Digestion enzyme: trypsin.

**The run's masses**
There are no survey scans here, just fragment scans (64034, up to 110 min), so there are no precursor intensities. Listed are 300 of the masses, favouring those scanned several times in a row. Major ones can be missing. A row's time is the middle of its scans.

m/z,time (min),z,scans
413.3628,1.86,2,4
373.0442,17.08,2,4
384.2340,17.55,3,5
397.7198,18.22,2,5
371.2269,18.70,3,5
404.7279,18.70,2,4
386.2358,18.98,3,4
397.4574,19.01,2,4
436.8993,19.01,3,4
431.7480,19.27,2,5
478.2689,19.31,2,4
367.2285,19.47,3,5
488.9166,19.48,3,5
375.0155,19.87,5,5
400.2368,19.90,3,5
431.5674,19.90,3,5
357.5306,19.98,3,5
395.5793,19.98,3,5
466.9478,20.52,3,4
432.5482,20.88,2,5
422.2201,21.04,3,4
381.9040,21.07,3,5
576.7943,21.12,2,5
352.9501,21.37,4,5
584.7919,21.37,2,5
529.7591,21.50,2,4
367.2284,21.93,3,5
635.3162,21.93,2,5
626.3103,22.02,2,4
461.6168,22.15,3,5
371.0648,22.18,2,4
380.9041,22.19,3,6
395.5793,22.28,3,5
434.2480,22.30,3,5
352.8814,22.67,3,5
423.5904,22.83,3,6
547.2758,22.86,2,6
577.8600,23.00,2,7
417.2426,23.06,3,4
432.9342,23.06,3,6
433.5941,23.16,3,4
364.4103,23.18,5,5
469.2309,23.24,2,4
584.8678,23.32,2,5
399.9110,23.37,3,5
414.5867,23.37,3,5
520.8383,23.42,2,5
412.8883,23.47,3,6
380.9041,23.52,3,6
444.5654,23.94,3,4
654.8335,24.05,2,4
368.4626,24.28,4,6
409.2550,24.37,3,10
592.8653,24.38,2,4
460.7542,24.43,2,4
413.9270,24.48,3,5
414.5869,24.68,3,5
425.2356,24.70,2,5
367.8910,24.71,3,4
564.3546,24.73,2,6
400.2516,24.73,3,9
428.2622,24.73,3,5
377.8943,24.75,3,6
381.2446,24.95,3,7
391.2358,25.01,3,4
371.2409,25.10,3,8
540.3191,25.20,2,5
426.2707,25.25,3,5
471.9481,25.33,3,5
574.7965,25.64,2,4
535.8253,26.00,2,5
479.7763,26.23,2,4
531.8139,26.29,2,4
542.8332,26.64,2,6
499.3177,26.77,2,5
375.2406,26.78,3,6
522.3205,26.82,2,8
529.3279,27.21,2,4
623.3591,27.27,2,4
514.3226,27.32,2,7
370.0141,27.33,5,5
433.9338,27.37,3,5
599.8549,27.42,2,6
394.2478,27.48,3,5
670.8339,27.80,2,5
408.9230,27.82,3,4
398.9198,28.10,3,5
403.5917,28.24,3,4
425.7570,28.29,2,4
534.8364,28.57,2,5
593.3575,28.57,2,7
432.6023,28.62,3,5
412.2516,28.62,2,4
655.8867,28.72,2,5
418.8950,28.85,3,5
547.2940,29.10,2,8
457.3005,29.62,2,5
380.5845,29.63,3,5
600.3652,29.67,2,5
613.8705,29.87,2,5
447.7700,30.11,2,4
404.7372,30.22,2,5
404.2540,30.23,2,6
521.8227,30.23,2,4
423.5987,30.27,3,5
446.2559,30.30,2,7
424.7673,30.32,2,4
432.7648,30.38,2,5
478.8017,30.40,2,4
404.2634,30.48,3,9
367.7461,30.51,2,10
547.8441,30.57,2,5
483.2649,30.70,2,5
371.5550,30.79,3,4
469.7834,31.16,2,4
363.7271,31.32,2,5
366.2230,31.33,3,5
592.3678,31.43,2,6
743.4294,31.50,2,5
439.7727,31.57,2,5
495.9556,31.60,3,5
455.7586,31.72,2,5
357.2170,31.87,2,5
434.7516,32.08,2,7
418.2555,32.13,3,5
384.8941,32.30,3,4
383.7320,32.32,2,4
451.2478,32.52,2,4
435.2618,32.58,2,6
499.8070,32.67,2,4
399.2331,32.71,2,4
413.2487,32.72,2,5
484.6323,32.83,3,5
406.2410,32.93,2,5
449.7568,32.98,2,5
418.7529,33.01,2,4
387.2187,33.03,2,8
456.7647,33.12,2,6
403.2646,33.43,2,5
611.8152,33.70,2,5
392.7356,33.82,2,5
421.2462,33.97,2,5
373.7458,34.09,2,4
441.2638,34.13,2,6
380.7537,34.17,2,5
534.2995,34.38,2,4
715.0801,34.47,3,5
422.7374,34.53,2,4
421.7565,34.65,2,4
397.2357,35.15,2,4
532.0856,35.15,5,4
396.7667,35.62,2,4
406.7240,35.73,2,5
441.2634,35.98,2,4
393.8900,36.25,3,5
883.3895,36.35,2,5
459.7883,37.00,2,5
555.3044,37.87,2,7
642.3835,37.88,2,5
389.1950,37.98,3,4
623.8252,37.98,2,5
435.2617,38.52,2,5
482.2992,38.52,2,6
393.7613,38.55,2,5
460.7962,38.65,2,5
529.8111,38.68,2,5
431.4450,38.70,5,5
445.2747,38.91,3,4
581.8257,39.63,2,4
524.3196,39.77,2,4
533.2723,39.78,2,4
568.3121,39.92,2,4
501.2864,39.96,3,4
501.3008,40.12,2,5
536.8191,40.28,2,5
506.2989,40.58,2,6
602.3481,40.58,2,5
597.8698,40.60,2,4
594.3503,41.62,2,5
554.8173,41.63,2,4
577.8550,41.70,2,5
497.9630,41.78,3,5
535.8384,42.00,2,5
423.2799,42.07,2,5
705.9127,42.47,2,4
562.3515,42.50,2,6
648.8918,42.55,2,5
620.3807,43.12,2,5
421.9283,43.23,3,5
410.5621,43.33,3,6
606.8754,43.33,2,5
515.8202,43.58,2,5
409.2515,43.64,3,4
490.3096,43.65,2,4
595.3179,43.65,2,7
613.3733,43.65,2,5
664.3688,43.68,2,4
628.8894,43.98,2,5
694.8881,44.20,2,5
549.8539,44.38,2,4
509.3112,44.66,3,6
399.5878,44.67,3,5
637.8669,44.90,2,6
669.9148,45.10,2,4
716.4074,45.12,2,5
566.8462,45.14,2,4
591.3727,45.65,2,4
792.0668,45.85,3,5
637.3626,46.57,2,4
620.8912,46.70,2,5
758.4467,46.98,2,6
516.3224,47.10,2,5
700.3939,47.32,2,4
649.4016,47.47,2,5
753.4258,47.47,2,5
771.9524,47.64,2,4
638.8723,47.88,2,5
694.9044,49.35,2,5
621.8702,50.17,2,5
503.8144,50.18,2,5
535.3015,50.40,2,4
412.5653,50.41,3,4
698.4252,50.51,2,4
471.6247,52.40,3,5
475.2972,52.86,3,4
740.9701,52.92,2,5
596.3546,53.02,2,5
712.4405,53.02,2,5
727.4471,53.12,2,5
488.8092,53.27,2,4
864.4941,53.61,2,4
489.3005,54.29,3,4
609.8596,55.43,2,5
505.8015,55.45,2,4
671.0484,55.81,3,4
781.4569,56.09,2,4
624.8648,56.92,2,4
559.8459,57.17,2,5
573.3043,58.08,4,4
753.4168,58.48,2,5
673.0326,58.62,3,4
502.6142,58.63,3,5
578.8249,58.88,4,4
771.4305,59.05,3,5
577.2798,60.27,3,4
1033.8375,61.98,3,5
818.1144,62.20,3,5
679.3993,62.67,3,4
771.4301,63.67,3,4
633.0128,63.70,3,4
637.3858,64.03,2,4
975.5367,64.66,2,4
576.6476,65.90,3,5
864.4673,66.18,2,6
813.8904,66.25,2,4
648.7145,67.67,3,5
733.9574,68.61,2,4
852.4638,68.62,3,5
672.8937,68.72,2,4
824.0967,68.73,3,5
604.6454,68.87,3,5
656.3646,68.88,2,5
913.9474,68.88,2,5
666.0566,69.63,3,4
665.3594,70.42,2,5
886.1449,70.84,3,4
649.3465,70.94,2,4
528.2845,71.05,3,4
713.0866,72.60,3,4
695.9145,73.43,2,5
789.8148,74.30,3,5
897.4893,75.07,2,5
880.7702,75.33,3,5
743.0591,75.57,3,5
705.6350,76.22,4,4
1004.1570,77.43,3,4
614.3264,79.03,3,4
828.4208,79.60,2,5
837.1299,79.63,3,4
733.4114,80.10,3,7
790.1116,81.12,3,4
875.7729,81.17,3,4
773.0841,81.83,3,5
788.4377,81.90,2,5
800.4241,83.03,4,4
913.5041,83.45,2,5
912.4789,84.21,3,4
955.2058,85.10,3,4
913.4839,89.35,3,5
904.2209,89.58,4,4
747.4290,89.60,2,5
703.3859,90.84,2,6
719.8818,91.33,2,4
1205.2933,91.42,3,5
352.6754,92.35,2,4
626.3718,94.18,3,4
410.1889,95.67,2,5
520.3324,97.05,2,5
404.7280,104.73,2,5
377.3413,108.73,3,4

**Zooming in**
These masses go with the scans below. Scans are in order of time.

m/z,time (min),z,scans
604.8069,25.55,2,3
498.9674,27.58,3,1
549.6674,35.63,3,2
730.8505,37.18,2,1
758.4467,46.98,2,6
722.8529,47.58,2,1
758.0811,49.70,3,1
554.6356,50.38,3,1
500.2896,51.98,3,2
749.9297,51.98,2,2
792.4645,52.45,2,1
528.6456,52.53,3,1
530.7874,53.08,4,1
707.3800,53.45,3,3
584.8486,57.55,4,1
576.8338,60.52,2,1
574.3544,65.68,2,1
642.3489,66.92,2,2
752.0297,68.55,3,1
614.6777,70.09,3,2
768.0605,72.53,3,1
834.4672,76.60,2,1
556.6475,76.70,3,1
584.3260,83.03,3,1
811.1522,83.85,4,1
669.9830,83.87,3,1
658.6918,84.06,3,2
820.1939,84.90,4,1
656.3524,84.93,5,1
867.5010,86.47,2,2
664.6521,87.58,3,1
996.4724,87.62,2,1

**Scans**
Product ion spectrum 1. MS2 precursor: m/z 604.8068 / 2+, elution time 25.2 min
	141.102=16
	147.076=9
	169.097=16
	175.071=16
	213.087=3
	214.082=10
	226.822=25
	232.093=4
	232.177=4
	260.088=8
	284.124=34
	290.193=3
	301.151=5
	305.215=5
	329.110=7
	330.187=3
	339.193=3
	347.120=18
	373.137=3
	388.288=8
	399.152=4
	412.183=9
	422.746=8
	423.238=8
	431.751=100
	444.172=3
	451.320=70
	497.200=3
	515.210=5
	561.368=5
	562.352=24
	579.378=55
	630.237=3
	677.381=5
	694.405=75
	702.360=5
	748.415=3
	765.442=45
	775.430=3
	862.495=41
Proposed peptide: SSGDPADQK[TMTpro]
How sure: confident
Alternatives: n/a
Peak assignments:
ion	m/z
y1 +K[TMTpro]	451.320
y2 +Q	579.378
y3 +D	694.405
y4 +A	765.442
y5 +P	862.495
y5^2	431.751
b2 +SS	175.071
b3 +G	232.093
b4 +D	347.120
b5 +P	444.172
b6 +A	515.210
b7 +D	630.237
y2-18	561.368
y2-17	562.352
y3-17	677.381
y4-17	748.415
y5-18^2	422.746
y5-17^2	423.238
b3-18	214.082
b4-18	329.110
b6-18	497.200
a2	147.076
int(PA-28)	141.102
int(PA)	169.097
int(DP)	213.087
int(SGD)	260.088
int(DPA)	284.124
int(DPAD)	399.152
int(PADQ)	412.183
tag ion	305.215

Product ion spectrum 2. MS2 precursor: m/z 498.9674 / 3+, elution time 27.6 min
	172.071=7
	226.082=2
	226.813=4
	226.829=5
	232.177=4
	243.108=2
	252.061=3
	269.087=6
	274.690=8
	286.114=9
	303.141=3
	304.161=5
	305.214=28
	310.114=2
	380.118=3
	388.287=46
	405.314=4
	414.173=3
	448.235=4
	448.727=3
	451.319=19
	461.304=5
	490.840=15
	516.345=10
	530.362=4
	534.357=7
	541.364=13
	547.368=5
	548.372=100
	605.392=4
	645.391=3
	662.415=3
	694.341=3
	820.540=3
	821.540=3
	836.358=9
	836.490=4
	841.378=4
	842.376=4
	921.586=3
Proposed peptide: NGNQTK[TMTpro]PK[TMTpro]
How sure: confident
Alternatives: n/a
Peak assignments:
ion	m/z
y1 +K[TMTpro]	451.319
y2 +P	548.372
y2^2	274.690
y3^2 +K[TMTpro]	490.840
y4^2 +T	541.364
y5^2 +Q	605.392
y6^2 +N	662.415
b2 +NG	172.071
b3 +N	286.114
b4 +Q	414.173
y2-18	530.362
b3-17	269.087
int(NQ)	243.108
int(TK[TMTpro]-18)	516.345
int(TK[TMTpro])	534.357
tag ion	305.214

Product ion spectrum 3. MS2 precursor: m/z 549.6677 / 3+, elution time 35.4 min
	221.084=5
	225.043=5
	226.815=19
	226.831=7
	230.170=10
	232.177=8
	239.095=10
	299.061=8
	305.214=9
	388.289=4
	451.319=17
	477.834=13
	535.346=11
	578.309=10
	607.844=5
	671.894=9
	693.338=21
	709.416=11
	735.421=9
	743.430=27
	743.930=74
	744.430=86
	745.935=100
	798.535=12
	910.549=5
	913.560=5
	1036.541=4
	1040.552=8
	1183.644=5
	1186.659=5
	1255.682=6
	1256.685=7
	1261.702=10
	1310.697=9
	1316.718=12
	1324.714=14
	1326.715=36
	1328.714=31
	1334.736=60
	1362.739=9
Proposed peptide: [TMTpro]-GTDDAK[TMTpro]K[TMTpro]
How sure: fairly confident
Alternatives: n/a
Peak assignments:
ion	m/z
y1 +K[TMTpro]	451.319
y3^2 +AK[TMTpro]	477.834
y4^2 +D	535.346
b3 +[TMTpro]-GTD	578.309
b4 +D	693.338
tag ion	305.214

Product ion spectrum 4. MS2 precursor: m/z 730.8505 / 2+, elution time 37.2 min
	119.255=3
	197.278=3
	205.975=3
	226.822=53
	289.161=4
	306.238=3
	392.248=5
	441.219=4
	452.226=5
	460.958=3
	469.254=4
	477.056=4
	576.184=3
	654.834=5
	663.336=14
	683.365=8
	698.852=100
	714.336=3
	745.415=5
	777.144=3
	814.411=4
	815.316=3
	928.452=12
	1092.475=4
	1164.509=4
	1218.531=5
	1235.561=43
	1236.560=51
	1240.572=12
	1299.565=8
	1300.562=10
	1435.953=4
Proposed peptide: [TMTpro]-SYQMNPM[Oxidation]NR
How sure: fairly confident
Alternatives: n/a
Peak assignments:
ion	m/z
y2 +NR	289.161
b1 +[TMTpro]-S	392.248
b3 +YQ	683.365
b4 +M	814.411
b5 +N	928.452
y4-64	469.254
y6-64	714.336
prec-64^2	698.852

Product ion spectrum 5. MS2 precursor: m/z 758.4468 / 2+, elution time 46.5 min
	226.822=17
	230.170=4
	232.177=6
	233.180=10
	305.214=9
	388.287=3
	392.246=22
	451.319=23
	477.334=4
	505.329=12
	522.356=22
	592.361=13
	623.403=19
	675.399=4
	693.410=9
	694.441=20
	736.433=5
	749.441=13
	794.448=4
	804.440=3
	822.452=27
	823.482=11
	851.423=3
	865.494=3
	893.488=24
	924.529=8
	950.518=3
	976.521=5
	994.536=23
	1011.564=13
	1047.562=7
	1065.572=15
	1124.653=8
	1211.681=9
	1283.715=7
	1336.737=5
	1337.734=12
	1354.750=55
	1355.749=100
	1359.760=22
Proposed peptide: [TMTpro]-SLSTEATAK[TMTpro]
How sure: confident
Alternatives: n/a
Peak assignments:
ion	m/z
y1 +K[TMTpro]	451.319
y2 +A	522.356
y3 +T	623.403
y4 +A	694.441
y5 +E	823.482
y6 +T	924.529
y7 +S	1011.564
y8 +L	1124.653
b1 +[TMTpro]-S	392.246
b2 +L	505.329
b3 +S	592.361
b4 +T	693.410
b5 +E	822.452
b6 +A	893.488
b7 +T	994.536
b8 +A	1065.572
b4-18	675.399
b5-18	804.440
b7-18	976.521
b8-18	1047.562
a2	477.334
a6	865.494
prec-18^2	749.441
tag ion	305.214

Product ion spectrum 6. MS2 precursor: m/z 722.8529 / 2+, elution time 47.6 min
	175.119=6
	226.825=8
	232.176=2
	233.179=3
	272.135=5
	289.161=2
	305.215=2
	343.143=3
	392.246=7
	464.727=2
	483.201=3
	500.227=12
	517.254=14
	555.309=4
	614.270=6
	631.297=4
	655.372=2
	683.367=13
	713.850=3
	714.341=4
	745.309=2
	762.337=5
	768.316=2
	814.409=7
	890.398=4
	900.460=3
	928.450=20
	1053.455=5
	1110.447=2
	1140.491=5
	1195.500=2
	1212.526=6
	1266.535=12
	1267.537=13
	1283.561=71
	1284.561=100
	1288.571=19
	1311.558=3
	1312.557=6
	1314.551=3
Relative to scan 4, the neutral mass is about 16.00 Da lighter. Shared peaks include scan 4's b1, b3, b4, b5 and y2.
Proposed peptide: [TMTpro]-SYQMNPMNR
How sure: confident
Alternatives: n/a
Peak assignments:
ion	m/z
y1 +R	175.119
y2 +N	289.161
y4 +PM	517.254
y5 +N	631.297
y6 +M	762.337
y7 +Q	890.398
y8 +Y	1053.455
b1 +[TMTpro]-S	392.246
b2 +Y	555.309
b3 +Q	683.367
b4 +M	814.409
b5 +N	928.450
y2-17	272.135
y4-17	500.227
y5-17	614.270
y6-17	745.309
a3	655.372
a5	900.460
prec-18^2	713.850
prec-17^2	714.341
int(MNP)	343.143
tag ion	305.215

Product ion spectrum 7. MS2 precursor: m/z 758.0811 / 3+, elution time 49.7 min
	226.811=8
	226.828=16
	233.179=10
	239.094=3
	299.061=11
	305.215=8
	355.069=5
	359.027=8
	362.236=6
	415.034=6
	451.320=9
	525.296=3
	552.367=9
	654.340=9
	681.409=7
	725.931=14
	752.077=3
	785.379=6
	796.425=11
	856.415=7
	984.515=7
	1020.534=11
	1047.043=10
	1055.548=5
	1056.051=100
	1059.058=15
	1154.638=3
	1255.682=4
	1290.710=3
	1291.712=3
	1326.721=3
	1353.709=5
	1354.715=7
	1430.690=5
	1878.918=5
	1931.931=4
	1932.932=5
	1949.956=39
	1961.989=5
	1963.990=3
Proposed peptide: [TMTpro]-GYEMATSK[TMTpro]DETK[TMTpro]
How sure: confident
Alternatives: n/a
Peak assignments:
ion	m/z
y1 +K[TMTpro]	451.320
y2 +T	552.367
y3 +E	681.409
y4 +D	796.425
b1 +[TMTpro]-G	362.236
b2 +Y	525.296
b3 +E	654.340
b4 +M	785.379
b5 +A	856.415
prec-18^3	752.077
tag ion	305.215

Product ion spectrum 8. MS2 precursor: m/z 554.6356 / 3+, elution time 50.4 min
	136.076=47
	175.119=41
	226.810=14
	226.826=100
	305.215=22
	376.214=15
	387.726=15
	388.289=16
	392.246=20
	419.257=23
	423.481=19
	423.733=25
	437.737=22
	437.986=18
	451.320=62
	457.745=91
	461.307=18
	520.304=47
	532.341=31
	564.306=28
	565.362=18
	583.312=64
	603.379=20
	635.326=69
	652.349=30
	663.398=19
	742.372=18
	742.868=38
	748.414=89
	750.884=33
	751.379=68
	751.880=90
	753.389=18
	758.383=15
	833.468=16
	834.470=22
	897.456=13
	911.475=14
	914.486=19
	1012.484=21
Proposed peptide: [TMTpro]-SQLDYVSAYRR
How sure: confident
Alternatives: n/a
Peak assignments:
ion	m/z
y1 +R	175.119
y5	652.349
y6^2 +V	376.214
y7 +Y	914.486
y7^2	457.745
b1 +[TMTpro]-S	392.246
b2 +Q	520.304
b4 +LD	748.414
b5 +Y	911.475
y5-17	635.326
y7-17	897.456
y8-17	1012.484
immonium Y	136.076
tag ion	305.215

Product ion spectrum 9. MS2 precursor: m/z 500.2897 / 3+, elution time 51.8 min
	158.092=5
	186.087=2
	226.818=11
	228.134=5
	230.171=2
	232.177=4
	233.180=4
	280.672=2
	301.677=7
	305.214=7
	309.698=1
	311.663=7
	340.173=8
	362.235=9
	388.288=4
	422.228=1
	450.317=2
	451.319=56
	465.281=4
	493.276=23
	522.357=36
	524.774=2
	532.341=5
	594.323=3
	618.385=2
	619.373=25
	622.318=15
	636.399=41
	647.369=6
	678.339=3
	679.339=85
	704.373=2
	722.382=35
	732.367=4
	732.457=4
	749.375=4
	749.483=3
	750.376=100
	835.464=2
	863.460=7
Proposed peptide: [TMTpro]-GMEGAINAK[TMTpro]
How sure: confident
Alternatives: n/a
Peak assignments:
ion	m/z
y1 +K[TMTpro]	451.319
y2 +A	522.357
y3 +N	636.399
y4 +I	749.483
b1 +[TMTpro]-G	362.235
b2 +M	493.276
b3 +E	622.318
b4 +G	679.339
b5 +A	750.376
b6 +I	863.460
y3-18	618.385
y3-17	619.373
y4-17	732.457
b5-18	732.367
a2	465.281
a3	594.323
a5	722.382
a6	835.464
int(NA-28)	158.092
int(NA)	186.087
int(IN)	228.134
tag ion	305.214

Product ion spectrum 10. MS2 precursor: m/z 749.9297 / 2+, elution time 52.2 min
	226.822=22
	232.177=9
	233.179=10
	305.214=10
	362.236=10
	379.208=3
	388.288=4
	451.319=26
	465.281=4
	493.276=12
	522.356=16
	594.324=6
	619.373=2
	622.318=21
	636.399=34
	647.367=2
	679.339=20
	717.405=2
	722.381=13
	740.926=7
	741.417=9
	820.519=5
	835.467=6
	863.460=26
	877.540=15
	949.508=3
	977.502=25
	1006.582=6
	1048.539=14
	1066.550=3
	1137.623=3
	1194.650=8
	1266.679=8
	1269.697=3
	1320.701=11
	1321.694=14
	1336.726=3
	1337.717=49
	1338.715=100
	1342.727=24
The same neutral mass as scan 9, in a different charge state and at about the same time. Recurring here: scan 9's b1, b2, b3, b4, b6, y1, y2 and y3.
Proposed peptide: [TMTpro]-GMEGAINAK[TMTpro]
How sure: confident
Alternatives: n/a
Peak assignments:
ion	m/z
y1 +K[TMTpro]	451.319
y2 +A	522.356
y3 +N	636.399
y5 +AI	820.519
y6 +G	877.540
y7 +E	1006.582
y8 +M	1137.623
b1 +[TMTpro]-G	362.236
b2 +M	493.276
b3 +E	622.318
b4 +G	679.339
b6 +AI	863.460
b7 +N	977.502
b8 +A	1048.539
y3-17	619.373
a2	465.281
a3	594.324
a6	835.467
a7	949.508
prec-18^2	740.926
prec-17^2	741.417
tag ion	305.214

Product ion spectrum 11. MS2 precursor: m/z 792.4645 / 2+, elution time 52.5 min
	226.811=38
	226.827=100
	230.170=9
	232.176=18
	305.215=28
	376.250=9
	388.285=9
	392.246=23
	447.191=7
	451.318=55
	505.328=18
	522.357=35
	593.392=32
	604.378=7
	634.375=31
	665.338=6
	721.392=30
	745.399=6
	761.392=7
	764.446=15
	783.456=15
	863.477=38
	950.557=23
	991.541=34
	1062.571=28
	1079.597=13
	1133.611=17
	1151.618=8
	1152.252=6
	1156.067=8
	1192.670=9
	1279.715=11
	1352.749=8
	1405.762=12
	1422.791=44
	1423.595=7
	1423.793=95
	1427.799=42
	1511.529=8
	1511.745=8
Proposed peptide: [TMTpro]-SLESAAQAAK[TMTpro]
How sure: confident
Alternatives: n/a
Peak assignments:
ion	m/z
y1 +K[TMTpro]	451.318
y2 +A	522.357
y3 +A	593.392
y7	950.557
y8 +E	1079.597
y9 +L	1192.670
b1 +[TMTpro]-S	392.246
b2 +L	505.328
b3 +E	634.375
b6 +SAA	863.477
b7 +Q	991.541
b8 +A	1062.571
b9 +A	1133.611
prec-18^2	783.456
tag ion	305.215

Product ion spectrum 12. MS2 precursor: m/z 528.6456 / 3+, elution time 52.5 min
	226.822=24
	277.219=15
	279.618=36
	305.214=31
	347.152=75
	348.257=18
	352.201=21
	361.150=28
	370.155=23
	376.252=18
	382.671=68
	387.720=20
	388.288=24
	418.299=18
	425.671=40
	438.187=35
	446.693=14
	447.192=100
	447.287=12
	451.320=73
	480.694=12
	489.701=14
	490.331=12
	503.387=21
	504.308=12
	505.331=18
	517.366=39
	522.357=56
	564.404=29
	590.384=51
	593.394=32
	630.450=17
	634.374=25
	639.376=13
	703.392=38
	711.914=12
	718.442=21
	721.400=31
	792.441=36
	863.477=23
The same neutral mass as scan 11, at another charge and at about the same time. Shared peaks include scan 11's b2, b3, b6, y1, y2 and y3.
Proposed peptide: [TMTpro]-SLESAAQAAK[TMTpro]
How sure: confident
Alternatives: n/a
Peak assignments:
ion	m/z
y1 +K[TMTpro]	451.320
y2 +A	522.357
y3 +A	593.394
b2 +[TMTpro]-SL	505.331
b3 +E	634.374
b4 +S	721.400
b5 +A	792.441
b6 +A	863.477
b4-18	703.392
tag ion	305.214

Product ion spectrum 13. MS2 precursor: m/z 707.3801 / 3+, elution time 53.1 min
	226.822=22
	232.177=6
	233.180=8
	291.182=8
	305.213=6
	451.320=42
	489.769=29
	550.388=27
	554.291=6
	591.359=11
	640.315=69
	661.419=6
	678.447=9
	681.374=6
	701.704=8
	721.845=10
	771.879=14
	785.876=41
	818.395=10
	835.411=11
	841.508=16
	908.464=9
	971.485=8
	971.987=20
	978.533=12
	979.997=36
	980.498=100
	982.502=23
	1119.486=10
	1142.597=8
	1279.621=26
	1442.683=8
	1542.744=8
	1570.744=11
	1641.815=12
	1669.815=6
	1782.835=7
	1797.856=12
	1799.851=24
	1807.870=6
Proposed peptide: [TMTpro]-FRPGTDEGDYQVK[TMTpro]
How sure: confident
Alternatives: n/a
Peak assignments:
ion	m/z
y1 +K[TMTpro]	451.320
y2 +V	550.388
y3 +Q	678.447
y4 +Y	841.508
y7 +EGD	1142.597
b6	978.533
b6^2	489.769
b7^2 +E	554.291
b9 +GD	1279.621
b9^2	640.315
b10 +Y	1442.683
b10^2	721.845
b11 +Q	1570.744
b11^2	785.876
b12 +V	1669.815
b12^2	835.411
y3-17	661.419
b2-17	591.359
a11	1542.744
a12	1641.815
prec-17^3	701.704
tag ion	305.213

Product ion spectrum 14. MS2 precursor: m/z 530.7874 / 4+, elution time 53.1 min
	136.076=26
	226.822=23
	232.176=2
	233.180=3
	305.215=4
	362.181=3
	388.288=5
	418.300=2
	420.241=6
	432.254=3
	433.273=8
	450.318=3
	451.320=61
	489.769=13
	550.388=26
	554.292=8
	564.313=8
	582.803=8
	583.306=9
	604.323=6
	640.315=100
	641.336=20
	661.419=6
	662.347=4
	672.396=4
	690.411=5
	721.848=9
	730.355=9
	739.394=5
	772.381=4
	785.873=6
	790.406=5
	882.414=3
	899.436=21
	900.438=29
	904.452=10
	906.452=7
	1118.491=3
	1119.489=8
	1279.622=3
The same neutral mass as scan 13, in a different charge state and at about the same time. Recurring here: that scan's b6^2, b7^2, b9, b9^2, b10^2, b11^2, y1 and y2.
Proposed peptide: [TMTpro]-FRPGTDEGDYQVK[TMTpro]
How sure: confident
Alternatives: n/a
Peak assignments:
ion	m/z
y1 +K[TMTpro]	451.320
y2 +V	550.388
b5^2	432.254
b6^2 +D	489.769
b7^2 +E	554.292
b8^2 +G	582.803
b9 +D	1279.622
b9^2	640.315
b10^2 +Y	721.848
b11^2 +Q	785.873
y3-17	661.419
immonium Y	136.076
tag ion	305.215
b8^2 M+1	583.306

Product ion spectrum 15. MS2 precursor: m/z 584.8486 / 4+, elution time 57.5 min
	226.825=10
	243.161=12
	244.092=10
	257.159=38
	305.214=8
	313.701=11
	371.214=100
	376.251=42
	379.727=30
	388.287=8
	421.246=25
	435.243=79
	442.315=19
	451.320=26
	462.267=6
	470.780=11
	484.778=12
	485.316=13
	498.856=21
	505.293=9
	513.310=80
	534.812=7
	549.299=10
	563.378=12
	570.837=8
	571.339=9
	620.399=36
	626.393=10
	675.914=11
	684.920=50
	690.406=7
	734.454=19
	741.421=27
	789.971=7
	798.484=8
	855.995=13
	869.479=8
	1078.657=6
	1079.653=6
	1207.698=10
Proposed peptide: [TMTpro]-AHIDQVENELK[TMTpro]K[TMTpro]
How sure: confident
Alternatives: n/a
Peak assignments:
ion	m/z
y1 +K[TMTpro]	451.320
y2^2 +K[TMTpro]	442.315
y3^2 +L	498.856
y4^2 +E	563.378
y5^2 +N	620.399
y6^2 +E	684.920
y7^2 +V	734.454
y8^2 +Q	798.484
y9^2 +D	855.995
b1 +[TMTpro]-A	376.251
b2 +H	513.310
b2^2	257.159
b3 +I	626.393
b3^2	313.701
b4 +D	741.421
b4^2	371.214
b5 +Q	869.479
b5^2	435.243
b6^2 +V	484.778
b7^2 +E	549.299
y6-18^2	675.914
y8-17^2	789.971
a2	485.316
int(DQ)	244.092
tag ion	305.214

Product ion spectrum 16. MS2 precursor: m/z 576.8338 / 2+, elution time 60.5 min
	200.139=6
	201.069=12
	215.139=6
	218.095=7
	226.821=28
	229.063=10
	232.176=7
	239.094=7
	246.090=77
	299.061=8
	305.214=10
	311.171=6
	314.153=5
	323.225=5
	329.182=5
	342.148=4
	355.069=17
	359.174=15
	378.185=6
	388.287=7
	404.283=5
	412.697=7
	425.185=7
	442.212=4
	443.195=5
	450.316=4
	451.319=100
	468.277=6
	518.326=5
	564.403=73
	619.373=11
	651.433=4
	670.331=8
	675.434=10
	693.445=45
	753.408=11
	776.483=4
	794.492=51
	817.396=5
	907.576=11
Proposed peptide: MNLTELK[TMTpro]
How sure: fairly confident
Alternatives: n/a
Peak assignments:
ion	m/z
y1 +K[TMTpro]	451.319
y2 +L	564.403
y3 +E	693.445
y4 +T	794.492
y5 +L	907.576
b2 +MN	246.090
b3 +L	359.174
y3-18	675.434
y4-18	776.483
b2-17	229.063
b3-17	342.148
b4-18	442.212
b4-17	443.195
a2	218.095
int(LT)	215.139
int(NLT-18)	311.171
int(NLT)	329.182
tag ion	305.214

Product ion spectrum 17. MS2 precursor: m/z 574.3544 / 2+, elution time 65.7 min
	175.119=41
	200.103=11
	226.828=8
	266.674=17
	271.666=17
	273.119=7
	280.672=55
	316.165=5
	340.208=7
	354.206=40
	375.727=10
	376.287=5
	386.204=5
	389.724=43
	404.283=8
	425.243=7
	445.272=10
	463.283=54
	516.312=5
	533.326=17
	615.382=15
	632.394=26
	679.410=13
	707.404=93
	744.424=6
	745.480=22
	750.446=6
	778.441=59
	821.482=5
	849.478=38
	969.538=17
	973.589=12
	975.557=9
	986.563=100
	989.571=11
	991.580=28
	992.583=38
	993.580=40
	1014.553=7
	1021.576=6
Proposed peptide: [TMTpro]-VEVLIDR
How sure: confident
Alternatives: n/a
Peak assignments:
ion	m/z
y1 +R	175.119
y4 +LID	516.312
y5 +V	615.382
y6 +E	744.424
b1 +[TMTpro]-V	404.283
b2 +E	533.326
b3 +V	632.394
b4 +L	745.480
b6 +ID	973.589
y2-17	273.119
y3-17	386.204
a1	376.287

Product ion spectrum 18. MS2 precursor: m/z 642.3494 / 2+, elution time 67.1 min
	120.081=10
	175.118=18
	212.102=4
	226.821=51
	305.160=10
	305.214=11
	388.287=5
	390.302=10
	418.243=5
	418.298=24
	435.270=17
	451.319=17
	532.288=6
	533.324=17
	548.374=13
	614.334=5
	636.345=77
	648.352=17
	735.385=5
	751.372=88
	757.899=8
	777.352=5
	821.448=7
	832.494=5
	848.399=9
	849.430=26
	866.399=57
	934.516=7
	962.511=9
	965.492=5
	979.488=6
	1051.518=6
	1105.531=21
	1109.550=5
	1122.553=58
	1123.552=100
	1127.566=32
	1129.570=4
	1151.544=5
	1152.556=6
Proposed peptide: [TMTpro]-LN[Deamidated]DSNLFR
How sure: confident
Alternatives: n/a
Peak assignments:
ion	m/z
y1 +R	175.118
y3 +LF	435.270
y5 +SN	636.345
y6 +D	751.372
y7 +N[Deamidated]	866.399
b1 +[TMTpro]-L	418.298
b2 +N[Deamidated]	533.324
b3 +D	648.352
b4 +S	735.385
b5 +N	849.430
b6 +L	962.511
y2-17	305.160
y3-17	418.243
y4-17	532.288
a1	390.302
a6	934.516
immonium F	120.081
tag ion	305.214

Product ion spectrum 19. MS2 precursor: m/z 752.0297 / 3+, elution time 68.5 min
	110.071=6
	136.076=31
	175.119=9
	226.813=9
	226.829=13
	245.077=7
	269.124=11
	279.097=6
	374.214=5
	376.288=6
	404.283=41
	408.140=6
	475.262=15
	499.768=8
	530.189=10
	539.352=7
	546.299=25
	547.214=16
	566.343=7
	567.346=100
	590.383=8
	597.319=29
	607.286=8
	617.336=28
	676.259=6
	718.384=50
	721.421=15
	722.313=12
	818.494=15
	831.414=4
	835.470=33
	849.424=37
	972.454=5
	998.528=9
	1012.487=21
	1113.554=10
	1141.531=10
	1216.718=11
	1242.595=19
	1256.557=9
Proposed peptide: [TMTpro]-VYPGNYDEYMTAATQAR
How sure: confident
Alternatives: n/a
Peak assignments:
ion	m/z
y1 +R	175.119
y3 +QA	374.214
y4 +T	475.262
y5 +A	546.299
y6 +A	617.336
y7 +T	718.384
y8 +M	849.424
y9 +Y	1012.487
y10 +E	1141.531
y11 +D	1256.557
b1 +[TMTpro]-V	404.283
b2 +Y	567.346
b4 +PG	721.421
b5 +N	835.470
b6 +Y	998.528
b7 +D	1113.554
b8 +E	1242.595
y8-18	831.414
a1	376.288
a2	539.352
int(DE)	245.077
int(PGN)	269.124
int(YD)	279.097
int(YDE)	408.140
int(PGNYD)	547.214
int(PGNYDE)	676.259
immonium Y	136.076

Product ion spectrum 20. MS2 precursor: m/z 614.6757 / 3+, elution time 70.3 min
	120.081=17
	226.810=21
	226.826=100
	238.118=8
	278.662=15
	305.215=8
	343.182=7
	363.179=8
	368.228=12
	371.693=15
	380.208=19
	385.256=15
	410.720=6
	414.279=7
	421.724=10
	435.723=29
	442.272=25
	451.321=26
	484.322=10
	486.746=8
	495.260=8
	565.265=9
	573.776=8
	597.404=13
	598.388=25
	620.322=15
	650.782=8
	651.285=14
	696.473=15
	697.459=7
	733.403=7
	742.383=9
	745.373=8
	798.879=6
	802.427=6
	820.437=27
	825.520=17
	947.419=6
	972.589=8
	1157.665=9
Proposed peptide: [TMTpro]-HNEGQFEVLVPLR
How sure: confident
Alternatives: n/a
Peak assignments:
ion	m/z
y3 +PLR	385.256
y4 +V	484.322
y5 +L	597.404
y6 +V	696.473
y7 +E	825.520
y8 +F	972.589
y10 +GQ	1157.665
b1 +[TMTpro]-H	442.272
b2^2 +N	278.662
b3^2 +E	343.182
b4 +G	742.383
b4^2	371.693
b5^2 +Q	435.723
b7^2 +FE	573.776
y3-17	368.228
b4-17^2	363.179
b7-17^2	565.265
a1	414.279
immonium F	120.081
tag ion	305.215
Probable co-eluting peptide: [TMTpro]-EGEISPASAVFK[TMTpro], charge 3, m/z 615.02; its peaks: y1 451.321, y2 598.388, b3 620.322, y3 697.459, b4 733.403, b5 820.437

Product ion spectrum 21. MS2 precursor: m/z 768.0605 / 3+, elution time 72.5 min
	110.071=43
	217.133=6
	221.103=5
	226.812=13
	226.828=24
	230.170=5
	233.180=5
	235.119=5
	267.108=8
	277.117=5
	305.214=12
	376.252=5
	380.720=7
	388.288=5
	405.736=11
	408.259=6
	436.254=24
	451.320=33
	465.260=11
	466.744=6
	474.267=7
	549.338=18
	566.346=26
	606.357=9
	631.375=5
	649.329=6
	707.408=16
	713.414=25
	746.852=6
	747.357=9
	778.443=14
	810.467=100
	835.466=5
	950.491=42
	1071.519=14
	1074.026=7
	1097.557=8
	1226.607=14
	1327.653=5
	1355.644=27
Proposed peptide: [TMTpro]-MLGTAGDFEEHPFDK[TMTpro]
How sure: confident
Alternatives: n/a
Peak assignments:
ion	m/z
y1 +K[TMTpro]	451.320
y2 +D	566.346
y3 +F	713.414
y4 +P	810.467
y4^2	405.736
y5^2 +H	474.267
b1 +[TMTpro]-M	436.254
b2 +L	549.338
b3 +G	606.357
b4 +T	707.408
b5 +A	778.443
b6 +G	835.466
b7 +D	950.491
b8 +F	1097.557
b9 +E	1226.607
b10 +E	1355.644
b11^2 +H	746.852
y5-18^2	465.260
a1	408.259
a10	1327.653
int(HP)	235.119
int(EH)	267.108
int(FE)	277.117
immonium H	110.071
tag ion	305.214
b11^2 M+1	747.357

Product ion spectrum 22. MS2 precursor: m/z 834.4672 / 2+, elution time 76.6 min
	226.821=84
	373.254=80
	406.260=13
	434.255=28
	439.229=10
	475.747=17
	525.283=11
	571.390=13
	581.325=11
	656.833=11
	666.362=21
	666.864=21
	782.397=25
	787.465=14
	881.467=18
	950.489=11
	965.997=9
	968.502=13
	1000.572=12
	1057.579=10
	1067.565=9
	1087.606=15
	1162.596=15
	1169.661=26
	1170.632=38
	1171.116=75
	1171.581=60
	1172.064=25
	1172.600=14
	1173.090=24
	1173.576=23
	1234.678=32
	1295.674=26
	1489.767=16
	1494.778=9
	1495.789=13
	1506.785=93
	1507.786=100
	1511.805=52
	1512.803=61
Proposed peptide: [TMTpro]-EFSNVSVIDVVR
How sure: confident
Alternatives: n/a
Peak assignments:
ion	m/z
y3 +VVR	373.254
y7	787.465
y9 +NV	1000.572
y10 +S	1087.606
y11 +F	1234.678
b1 +[TMTpro]-E	434.255
b2 +F	581.325
b4 +SN	782.397
b5 +V	881.467
b6 +S	968.502
b7 +V	1067.565
b9 +ID	1295.674
b6-18	950.489
a1	406.260

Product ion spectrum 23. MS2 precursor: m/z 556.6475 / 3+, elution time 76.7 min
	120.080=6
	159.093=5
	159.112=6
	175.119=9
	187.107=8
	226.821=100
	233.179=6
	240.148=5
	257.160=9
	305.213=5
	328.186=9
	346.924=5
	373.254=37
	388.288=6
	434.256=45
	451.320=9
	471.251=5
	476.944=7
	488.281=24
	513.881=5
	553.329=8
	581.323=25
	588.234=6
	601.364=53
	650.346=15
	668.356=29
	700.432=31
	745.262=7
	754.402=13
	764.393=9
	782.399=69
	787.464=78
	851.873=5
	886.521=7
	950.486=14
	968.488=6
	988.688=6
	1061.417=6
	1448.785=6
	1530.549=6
Same neutral mass as scan 22, at another charge and at about the same time. The peaks in common include scan 22's b1, b2, b4, b6, y3 and y7.
Proposed peptide: [TMTpro]-EFSNVSVIDVVR
How sure: confident
Alternatives: n/a
Peak assignments:
ion	m/z
y1 +R	175.119
y3 +VV	373.254
y4 +D	488.281
y5 +I	601.364
y6 +V	700.432
y7 +S	787.464
b1 +[TMTpro]-E	434.256
b2 +F	581.323
b3 +S	668.356
b4 +N	782.399
b6 +VS	968.488
y2-17	257.160
y4-17	471.251
b3-18	650.346
b4-18	764.393
b6-18	950.486
a2	553.329
a4	754.402
int(VS-28)	159.112
int(VS)	187.107
int(VID)	328.186
immonium F	120.080
tag ion	305.213

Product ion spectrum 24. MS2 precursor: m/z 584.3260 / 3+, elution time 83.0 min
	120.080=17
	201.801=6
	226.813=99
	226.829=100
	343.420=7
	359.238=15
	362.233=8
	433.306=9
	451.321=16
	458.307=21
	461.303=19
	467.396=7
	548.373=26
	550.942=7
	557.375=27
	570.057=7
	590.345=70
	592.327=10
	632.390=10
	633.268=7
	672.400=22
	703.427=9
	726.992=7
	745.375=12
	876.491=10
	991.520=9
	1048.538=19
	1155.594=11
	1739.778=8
Proposed peptide: [TMTpro]-GVEIGDGFDVVALR
How sure: confident
Alternatives: n/a
Peak assignments:
ion	m/z
y3 +ALR	359.238
y4 +V	458.307
y5 +V	557.375
y6 +D	672.400
y8 +GF	876.491
y9 +D	991.520
y10 +G	1048.538
b1 +[TMTpro]-G	362.233
b2 +V	461.303
b3 +E	590.345
b4 +I	703.427
a2	433.306
immonium F	120.080

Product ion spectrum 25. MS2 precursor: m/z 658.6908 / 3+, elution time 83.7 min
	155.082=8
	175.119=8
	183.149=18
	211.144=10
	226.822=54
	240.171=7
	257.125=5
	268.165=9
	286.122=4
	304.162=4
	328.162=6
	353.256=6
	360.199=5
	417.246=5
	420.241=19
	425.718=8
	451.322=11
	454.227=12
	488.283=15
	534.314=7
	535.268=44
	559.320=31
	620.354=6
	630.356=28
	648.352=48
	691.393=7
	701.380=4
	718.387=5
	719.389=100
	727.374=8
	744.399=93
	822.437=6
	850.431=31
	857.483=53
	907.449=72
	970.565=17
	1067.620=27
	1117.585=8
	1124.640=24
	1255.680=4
Proposed peptide: [TMTpro]-DDIAMGPLINAAALER
How sure: confident
Alternatives: n/a
Peak assignments:
ion	m/z
y1 +R	175.119
y2 +E	304.162
y3 +L	417.246
y4 +A	488.283
y5 +A	559.320
y6 +A	630.356
y7 +N	744.399
y8 +I	857.483
y9 +L	970.565
y10 +P	1067.620
y10^2	534.314
y11 +G	1124.640
y12 +M	1255.680
b1 +[TMTpro]-D	420.241
b2 +D	535.268
b3 +I	648.352
b4 +A	719.389
b5 +M	850.431
b6 +G	907.449
b8 +PL	1117.585
y7-17	727.374
b4-18	701.380
a3	620.354
a4	691.393
a5	822.437
int(GP)	155.082
int(PL-28)	183.149
int(PL)	211.144
int(NAA)	257.125
int(GPL)	268.165
int(MGP)	286.122
int(NAAA)	328.162

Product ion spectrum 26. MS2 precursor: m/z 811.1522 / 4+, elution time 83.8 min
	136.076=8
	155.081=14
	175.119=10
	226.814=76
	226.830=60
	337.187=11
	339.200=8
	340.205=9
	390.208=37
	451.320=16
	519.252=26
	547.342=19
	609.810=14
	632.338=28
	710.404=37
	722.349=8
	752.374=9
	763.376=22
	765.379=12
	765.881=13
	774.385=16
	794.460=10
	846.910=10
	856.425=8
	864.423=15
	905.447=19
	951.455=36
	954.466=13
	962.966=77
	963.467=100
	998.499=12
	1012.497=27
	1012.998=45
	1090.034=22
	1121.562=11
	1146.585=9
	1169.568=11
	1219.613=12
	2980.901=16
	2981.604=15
Proposed peptide: [TMTpro]-EIYPNGTETHTYVDVPGLSTMLEGASR
How sure: confident
Alternatives: n/a
Peak assignments:
ion	m/z
y1 +R	175.119
y4 +GAS	390.208
y5 +E	519.252
y6 +L	632.338
y7 +M	763.376
y8 +T	864.423
y9 +S	951.455
y11 +GL	1121.562
y12^2 +P	609.810
b2 +[TMTpro]-EI	547.342
b3 +Y	710.404
b11^2	774.385
b13^2 +YV	905.447
b14^2 +D	962.966
b15^2 +V	1012.497
b11-18^2	765.379
b12-18^2	846.910
int(PG)	155.081
immonium Y	136.076
b11-18^2 M+1	765.881
b14^2 M+1	963.467
b15^2 M+1	1012.998

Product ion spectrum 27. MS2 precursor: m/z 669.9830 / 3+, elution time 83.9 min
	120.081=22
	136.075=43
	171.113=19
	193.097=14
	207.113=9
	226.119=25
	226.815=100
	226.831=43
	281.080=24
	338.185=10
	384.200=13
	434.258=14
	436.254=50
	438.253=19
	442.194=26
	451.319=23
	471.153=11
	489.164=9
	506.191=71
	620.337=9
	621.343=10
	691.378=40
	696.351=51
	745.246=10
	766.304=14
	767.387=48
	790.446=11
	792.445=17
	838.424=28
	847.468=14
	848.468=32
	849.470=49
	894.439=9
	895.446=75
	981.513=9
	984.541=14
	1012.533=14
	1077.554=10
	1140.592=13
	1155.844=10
Proposed peptide: [TMTpro]-EFDAAGISFPYPQM[Oxidation]D
How sure: confident
Alternatives: n/a
Peak assignments:
ion	m/z
y2 +M[Oxidation]D	281.080
y4 +PQ	506.191
y6 +PY	766.304
b1 +[TMTpro]-E	434.258
b3 +FD	696.351
b4 +A	767.387
b5 +A	838.424
b6 +G	895.446
y4-64	442.194
y4-17	489.164
b8-18	1077.554
immonium F	120.081
immonium Y	136.075

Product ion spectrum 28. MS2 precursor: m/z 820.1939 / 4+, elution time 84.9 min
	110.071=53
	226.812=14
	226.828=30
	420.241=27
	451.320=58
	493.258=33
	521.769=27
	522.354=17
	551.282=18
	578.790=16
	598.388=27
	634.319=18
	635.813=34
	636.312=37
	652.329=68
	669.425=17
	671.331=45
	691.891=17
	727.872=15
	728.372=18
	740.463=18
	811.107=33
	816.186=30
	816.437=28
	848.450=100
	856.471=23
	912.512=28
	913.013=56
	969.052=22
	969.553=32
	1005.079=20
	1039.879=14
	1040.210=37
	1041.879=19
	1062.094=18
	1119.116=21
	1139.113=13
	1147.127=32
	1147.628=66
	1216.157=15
Proposed peptide: [TMTpro]-DMTPVHGNNAILTIDRDIQEAAFK[TMTpro]
How sure: confident
Alternatives: n/a
Peak assignments:
ion	m/z
y1 +K[TMTpro]	451.320
y2 +F	598.388
y3 +A	669.425
y4 +A	740.463
y13^2	912.512
y14^2 +I	969.052
y18^2	1147.127
b1 +[TMTpro]-D	420.241
b2 +M	551.282
b3 +T	652.329
b5 +PV	848.450
b6^2 +H	493.258
b7^2 +G	521.769
b8^2 +N	578.790
b9^2 +N	635.813
b10^2 +A	671.331
b11^2 +I	727.872
b3-18	634.319
immonium H	110.071
b9^2 M+1	636.312
b11^2 M+1	728.372
y13^2 M+1	913.013
y14^2 M+1	969.553
y18^2 M+1	1147.628

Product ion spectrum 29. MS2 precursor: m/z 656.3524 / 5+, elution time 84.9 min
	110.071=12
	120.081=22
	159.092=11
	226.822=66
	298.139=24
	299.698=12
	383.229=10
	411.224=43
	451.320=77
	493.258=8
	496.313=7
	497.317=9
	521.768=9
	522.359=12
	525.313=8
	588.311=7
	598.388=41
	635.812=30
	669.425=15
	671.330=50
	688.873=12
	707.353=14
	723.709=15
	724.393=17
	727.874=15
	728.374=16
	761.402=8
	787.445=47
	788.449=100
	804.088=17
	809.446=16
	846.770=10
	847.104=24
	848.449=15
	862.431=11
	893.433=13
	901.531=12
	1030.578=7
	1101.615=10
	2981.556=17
The same neutral mass as scan 28, at another charge and at about the same time. The peaks in common include scan 28's b6^2, b7^2, b9^2, b10^2, b11^2, y1, y2 and y3.
Proposed peptide: [TMTpro]-DMTPVHGNNAILTIDRDIQEAAFK[TMTpro]
How sure: fairly confident
Alternatives: n/a
Peak assignments:
ion	m/z
y1 +K[TMTpro]	451.320
y2 +F	598.388
y2^2	299.698
y3 +A	669.425
b5	848.449
b6^2 +H	493.258
b7^2 +G	521.768
b9^2 +NN	635.812
b10^2 +A	671.330
b11^2 +I	727.874
b20^3	846.770
immonium H	110.071
immonium F	120.081
b11^2 M+1	728.374
b20^3 M+1	847.104

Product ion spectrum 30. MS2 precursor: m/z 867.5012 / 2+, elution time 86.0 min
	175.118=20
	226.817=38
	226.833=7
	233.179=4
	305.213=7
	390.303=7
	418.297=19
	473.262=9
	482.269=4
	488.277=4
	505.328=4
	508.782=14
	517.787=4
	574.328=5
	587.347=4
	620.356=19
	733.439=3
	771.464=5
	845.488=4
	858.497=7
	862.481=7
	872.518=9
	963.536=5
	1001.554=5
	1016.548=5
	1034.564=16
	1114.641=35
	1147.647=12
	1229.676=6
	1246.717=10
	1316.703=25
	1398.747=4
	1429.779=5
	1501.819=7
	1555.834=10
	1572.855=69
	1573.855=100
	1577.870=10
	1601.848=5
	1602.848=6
Proposed peptide: [TMTpro]-LSDLETAIVVVDR
How sure: confident
Alternatives: n/a
Peak assignments:
ion	m/z
y1 +R	175.118
y4 +VVD	488.277
y5 +V	587.347
y7 +AI	771.464
y8 +T	872.518
y9 +E	1001.554
y10 +L	1114.641
y11 +D	1229.676
y12 +S	1316.703
b1 +[TMTpro]-L	418.297
b2 +S	505.328
b3 +D	620.356
b4 +L	733.439
b5 +E	862.481
b6 +T	963.536
b7 +A	1034.564
b8 +I	1147.647
b9 +V	1246.717
b7-18	1016.548
a1	390.303
prec-18^2	858.497
tag ion	305.213

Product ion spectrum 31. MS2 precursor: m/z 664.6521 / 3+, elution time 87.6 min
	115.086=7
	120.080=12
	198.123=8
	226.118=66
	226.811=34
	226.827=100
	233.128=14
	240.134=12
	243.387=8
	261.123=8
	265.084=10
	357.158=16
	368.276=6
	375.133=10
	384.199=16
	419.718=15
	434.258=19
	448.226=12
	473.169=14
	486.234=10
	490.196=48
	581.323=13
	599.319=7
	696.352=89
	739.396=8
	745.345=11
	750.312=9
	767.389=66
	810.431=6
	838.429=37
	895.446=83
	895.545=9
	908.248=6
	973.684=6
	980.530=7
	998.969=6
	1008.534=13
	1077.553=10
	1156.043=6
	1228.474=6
Relative to scan 27, the neutral mass is about 15.99 Da lighter. Shared peaks include scan 27's b1, b3, b4, b5 and b6. Shifted by that mass: that scan's y2 to 265.084, y4 to 490.196, y6 to 750.312.
Proposed peptide: [TMTpro]-EFDAAGISFPYPQMD
How sure: confident
Alternatives: n/a
Peak assignments:
ion	m/z
y2 +MD	265.084
y4 +PQ	490.196
y6 +PY	750.312
b1 +[TMTpro]-E	434.258
b2 +F	581.323
b3 +D	696.352
b4 +A	767.389
b5 +A	838.429
b6 +G	895.446
b7 +I	1008.534
y3-18	375.133
y4-17	473.169
b8-18	1077.553
a4	739.396
a5	810.431
a7	980.530
int(PQ-28)	198.123
int(PQ)	226.118
int(PY-28)	233.128
int(PY)	261.123
int(PQM)	357.158
int(PYPQ)	486.234
immonium F	120.080

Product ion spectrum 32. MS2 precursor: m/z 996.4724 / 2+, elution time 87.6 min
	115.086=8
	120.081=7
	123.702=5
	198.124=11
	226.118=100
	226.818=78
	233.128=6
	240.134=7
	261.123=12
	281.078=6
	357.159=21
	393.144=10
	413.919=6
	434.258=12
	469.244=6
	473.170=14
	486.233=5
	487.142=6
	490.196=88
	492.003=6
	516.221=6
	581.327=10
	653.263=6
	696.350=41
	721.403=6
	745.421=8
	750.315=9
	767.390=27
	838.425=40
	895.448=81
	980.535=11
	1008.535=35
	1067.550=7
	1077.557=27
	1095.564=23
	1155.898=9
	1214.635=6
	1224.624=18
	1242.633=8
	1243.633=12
Same neutral mass as scan 31, in a different charge state and at about the same time. Recurring here: that scan's b2, b3, b4, b5, b6, b7, y4 and y6.
Proposed peptide: [TMTpro]-EFDAAGISFPYPQMD
How sure: confident
Alternatives: n/a
Peak assignments:
ion	m/z
y3 +QMD	393.144
y4 +P	490.196
y5 +Y	653.263
y6 +P	750.315
b1 +[TMTpro]-E	434.258
b2 +F	581.327
b3 +D	696.350
b4 +A	767.390
b5 +A	838.425
b6 +G	895.448
b7 +I	1008.535
b8 +S	1095.564
b9 +F	1242.633
y4-17	473.170
b8-18	1077.557
b9-18	1224.624
a7	980.535
a9	1214.635
int(PQ-28)	198.124
int(PQ)	226.118
int(PY-28)	233.128
int(PY)	261.123
int(PQM)	357.159
int(PYPQ)	486.233
immonium F	120.081
b9 M+1	1243.633

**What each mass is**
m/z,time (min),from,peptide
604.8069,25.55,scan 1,SSGDPADQK[TMTpro]
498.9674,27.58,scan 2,NGNQTK[TMTpro]PK[TMTpro]
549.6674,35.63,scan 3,[TMTpro]-GTDDAK[TMTpro]K[TMTpro]
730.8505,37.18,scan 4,[TMTpro]-SYQMNPM[Oxidation]NR
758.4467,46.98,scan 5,[TMTpro]-SLSTEATAK[TMTpro]
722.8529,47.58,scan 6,[TMTpro]-SYQMNPMNR
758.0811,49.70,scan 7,[TMTpro]-GYEMATSK[TMTpro]DETK[TMTpro]
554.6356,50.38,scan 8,[TMTpro]-SQLDYVSAYRR
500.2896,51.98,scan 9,[TMTpro]-GMEGAINAK[TMTpro]
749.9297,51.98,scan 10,[TMTpro]-GMEGAINAK[TMTpro]
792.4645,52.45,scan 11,[TMTpro]-SLESAAQAAK[TMTpro]
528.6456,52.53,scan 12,[TMTpro]-SLESAAQAAK[TMTpro]
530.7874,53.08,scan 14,[TMTpro]-FRPGTDEGDYQVK[TMTpro]
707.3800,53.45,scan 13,[TMTpro]-FRPGTDEGDYQVK[TMTpro]
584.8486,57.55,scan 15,[TMTpro]-AHIDQVENELK[TMTpro]K[TMTpro]
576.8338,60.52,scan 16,MNLTELK[TMTpro]
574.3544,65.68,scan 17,[TMTpro]-VEVLIDR
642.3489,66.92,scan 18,[TMTpro]-LN[Deamidated]DSNLFR
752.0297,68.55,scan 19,[TMTpro]-VYPGNYDEYMTAATQAR
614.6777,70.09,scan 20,[TMTpro]-HNEGQFEVLVPLR
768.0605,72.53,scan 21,[TMTpro]-MLGTAGDFEEHPFDK[TMTpro]
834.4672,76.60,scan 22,[TMTpro]-EFSNVSVIDVVR
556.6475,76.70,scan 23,[TMTpro]-EFSNVSVIDVVR
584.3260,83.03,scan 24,[TMTpro]-GVEIGDGFDVVALR
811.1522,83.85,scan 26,[TMTpro]-EIYPNGTETHTYVDVPGLSTMLEGASR
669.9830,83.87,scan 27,[TMTpro]-EFDAAGISFPYPQM[Oxidation]D
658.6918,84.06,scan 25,[TMTpro]-DDIAMGPLINAAALER
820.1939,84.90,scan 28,[TMTpro]-DMTPVHGNNAILTIDRDIQEAAFK[TMTpro]
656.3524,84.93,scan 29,[TMTpro]-DMTPVHGNNAILTIDRDIQEAAFK[TMTpro]
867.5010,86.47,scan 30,[TMTpro]-LSDLETAIVVVDR
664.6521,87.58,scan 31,[TMTpro]-EFDAAGISFPYPQMD
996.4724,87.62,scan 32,[TMTpro]-EFDAAGISFPYPQMD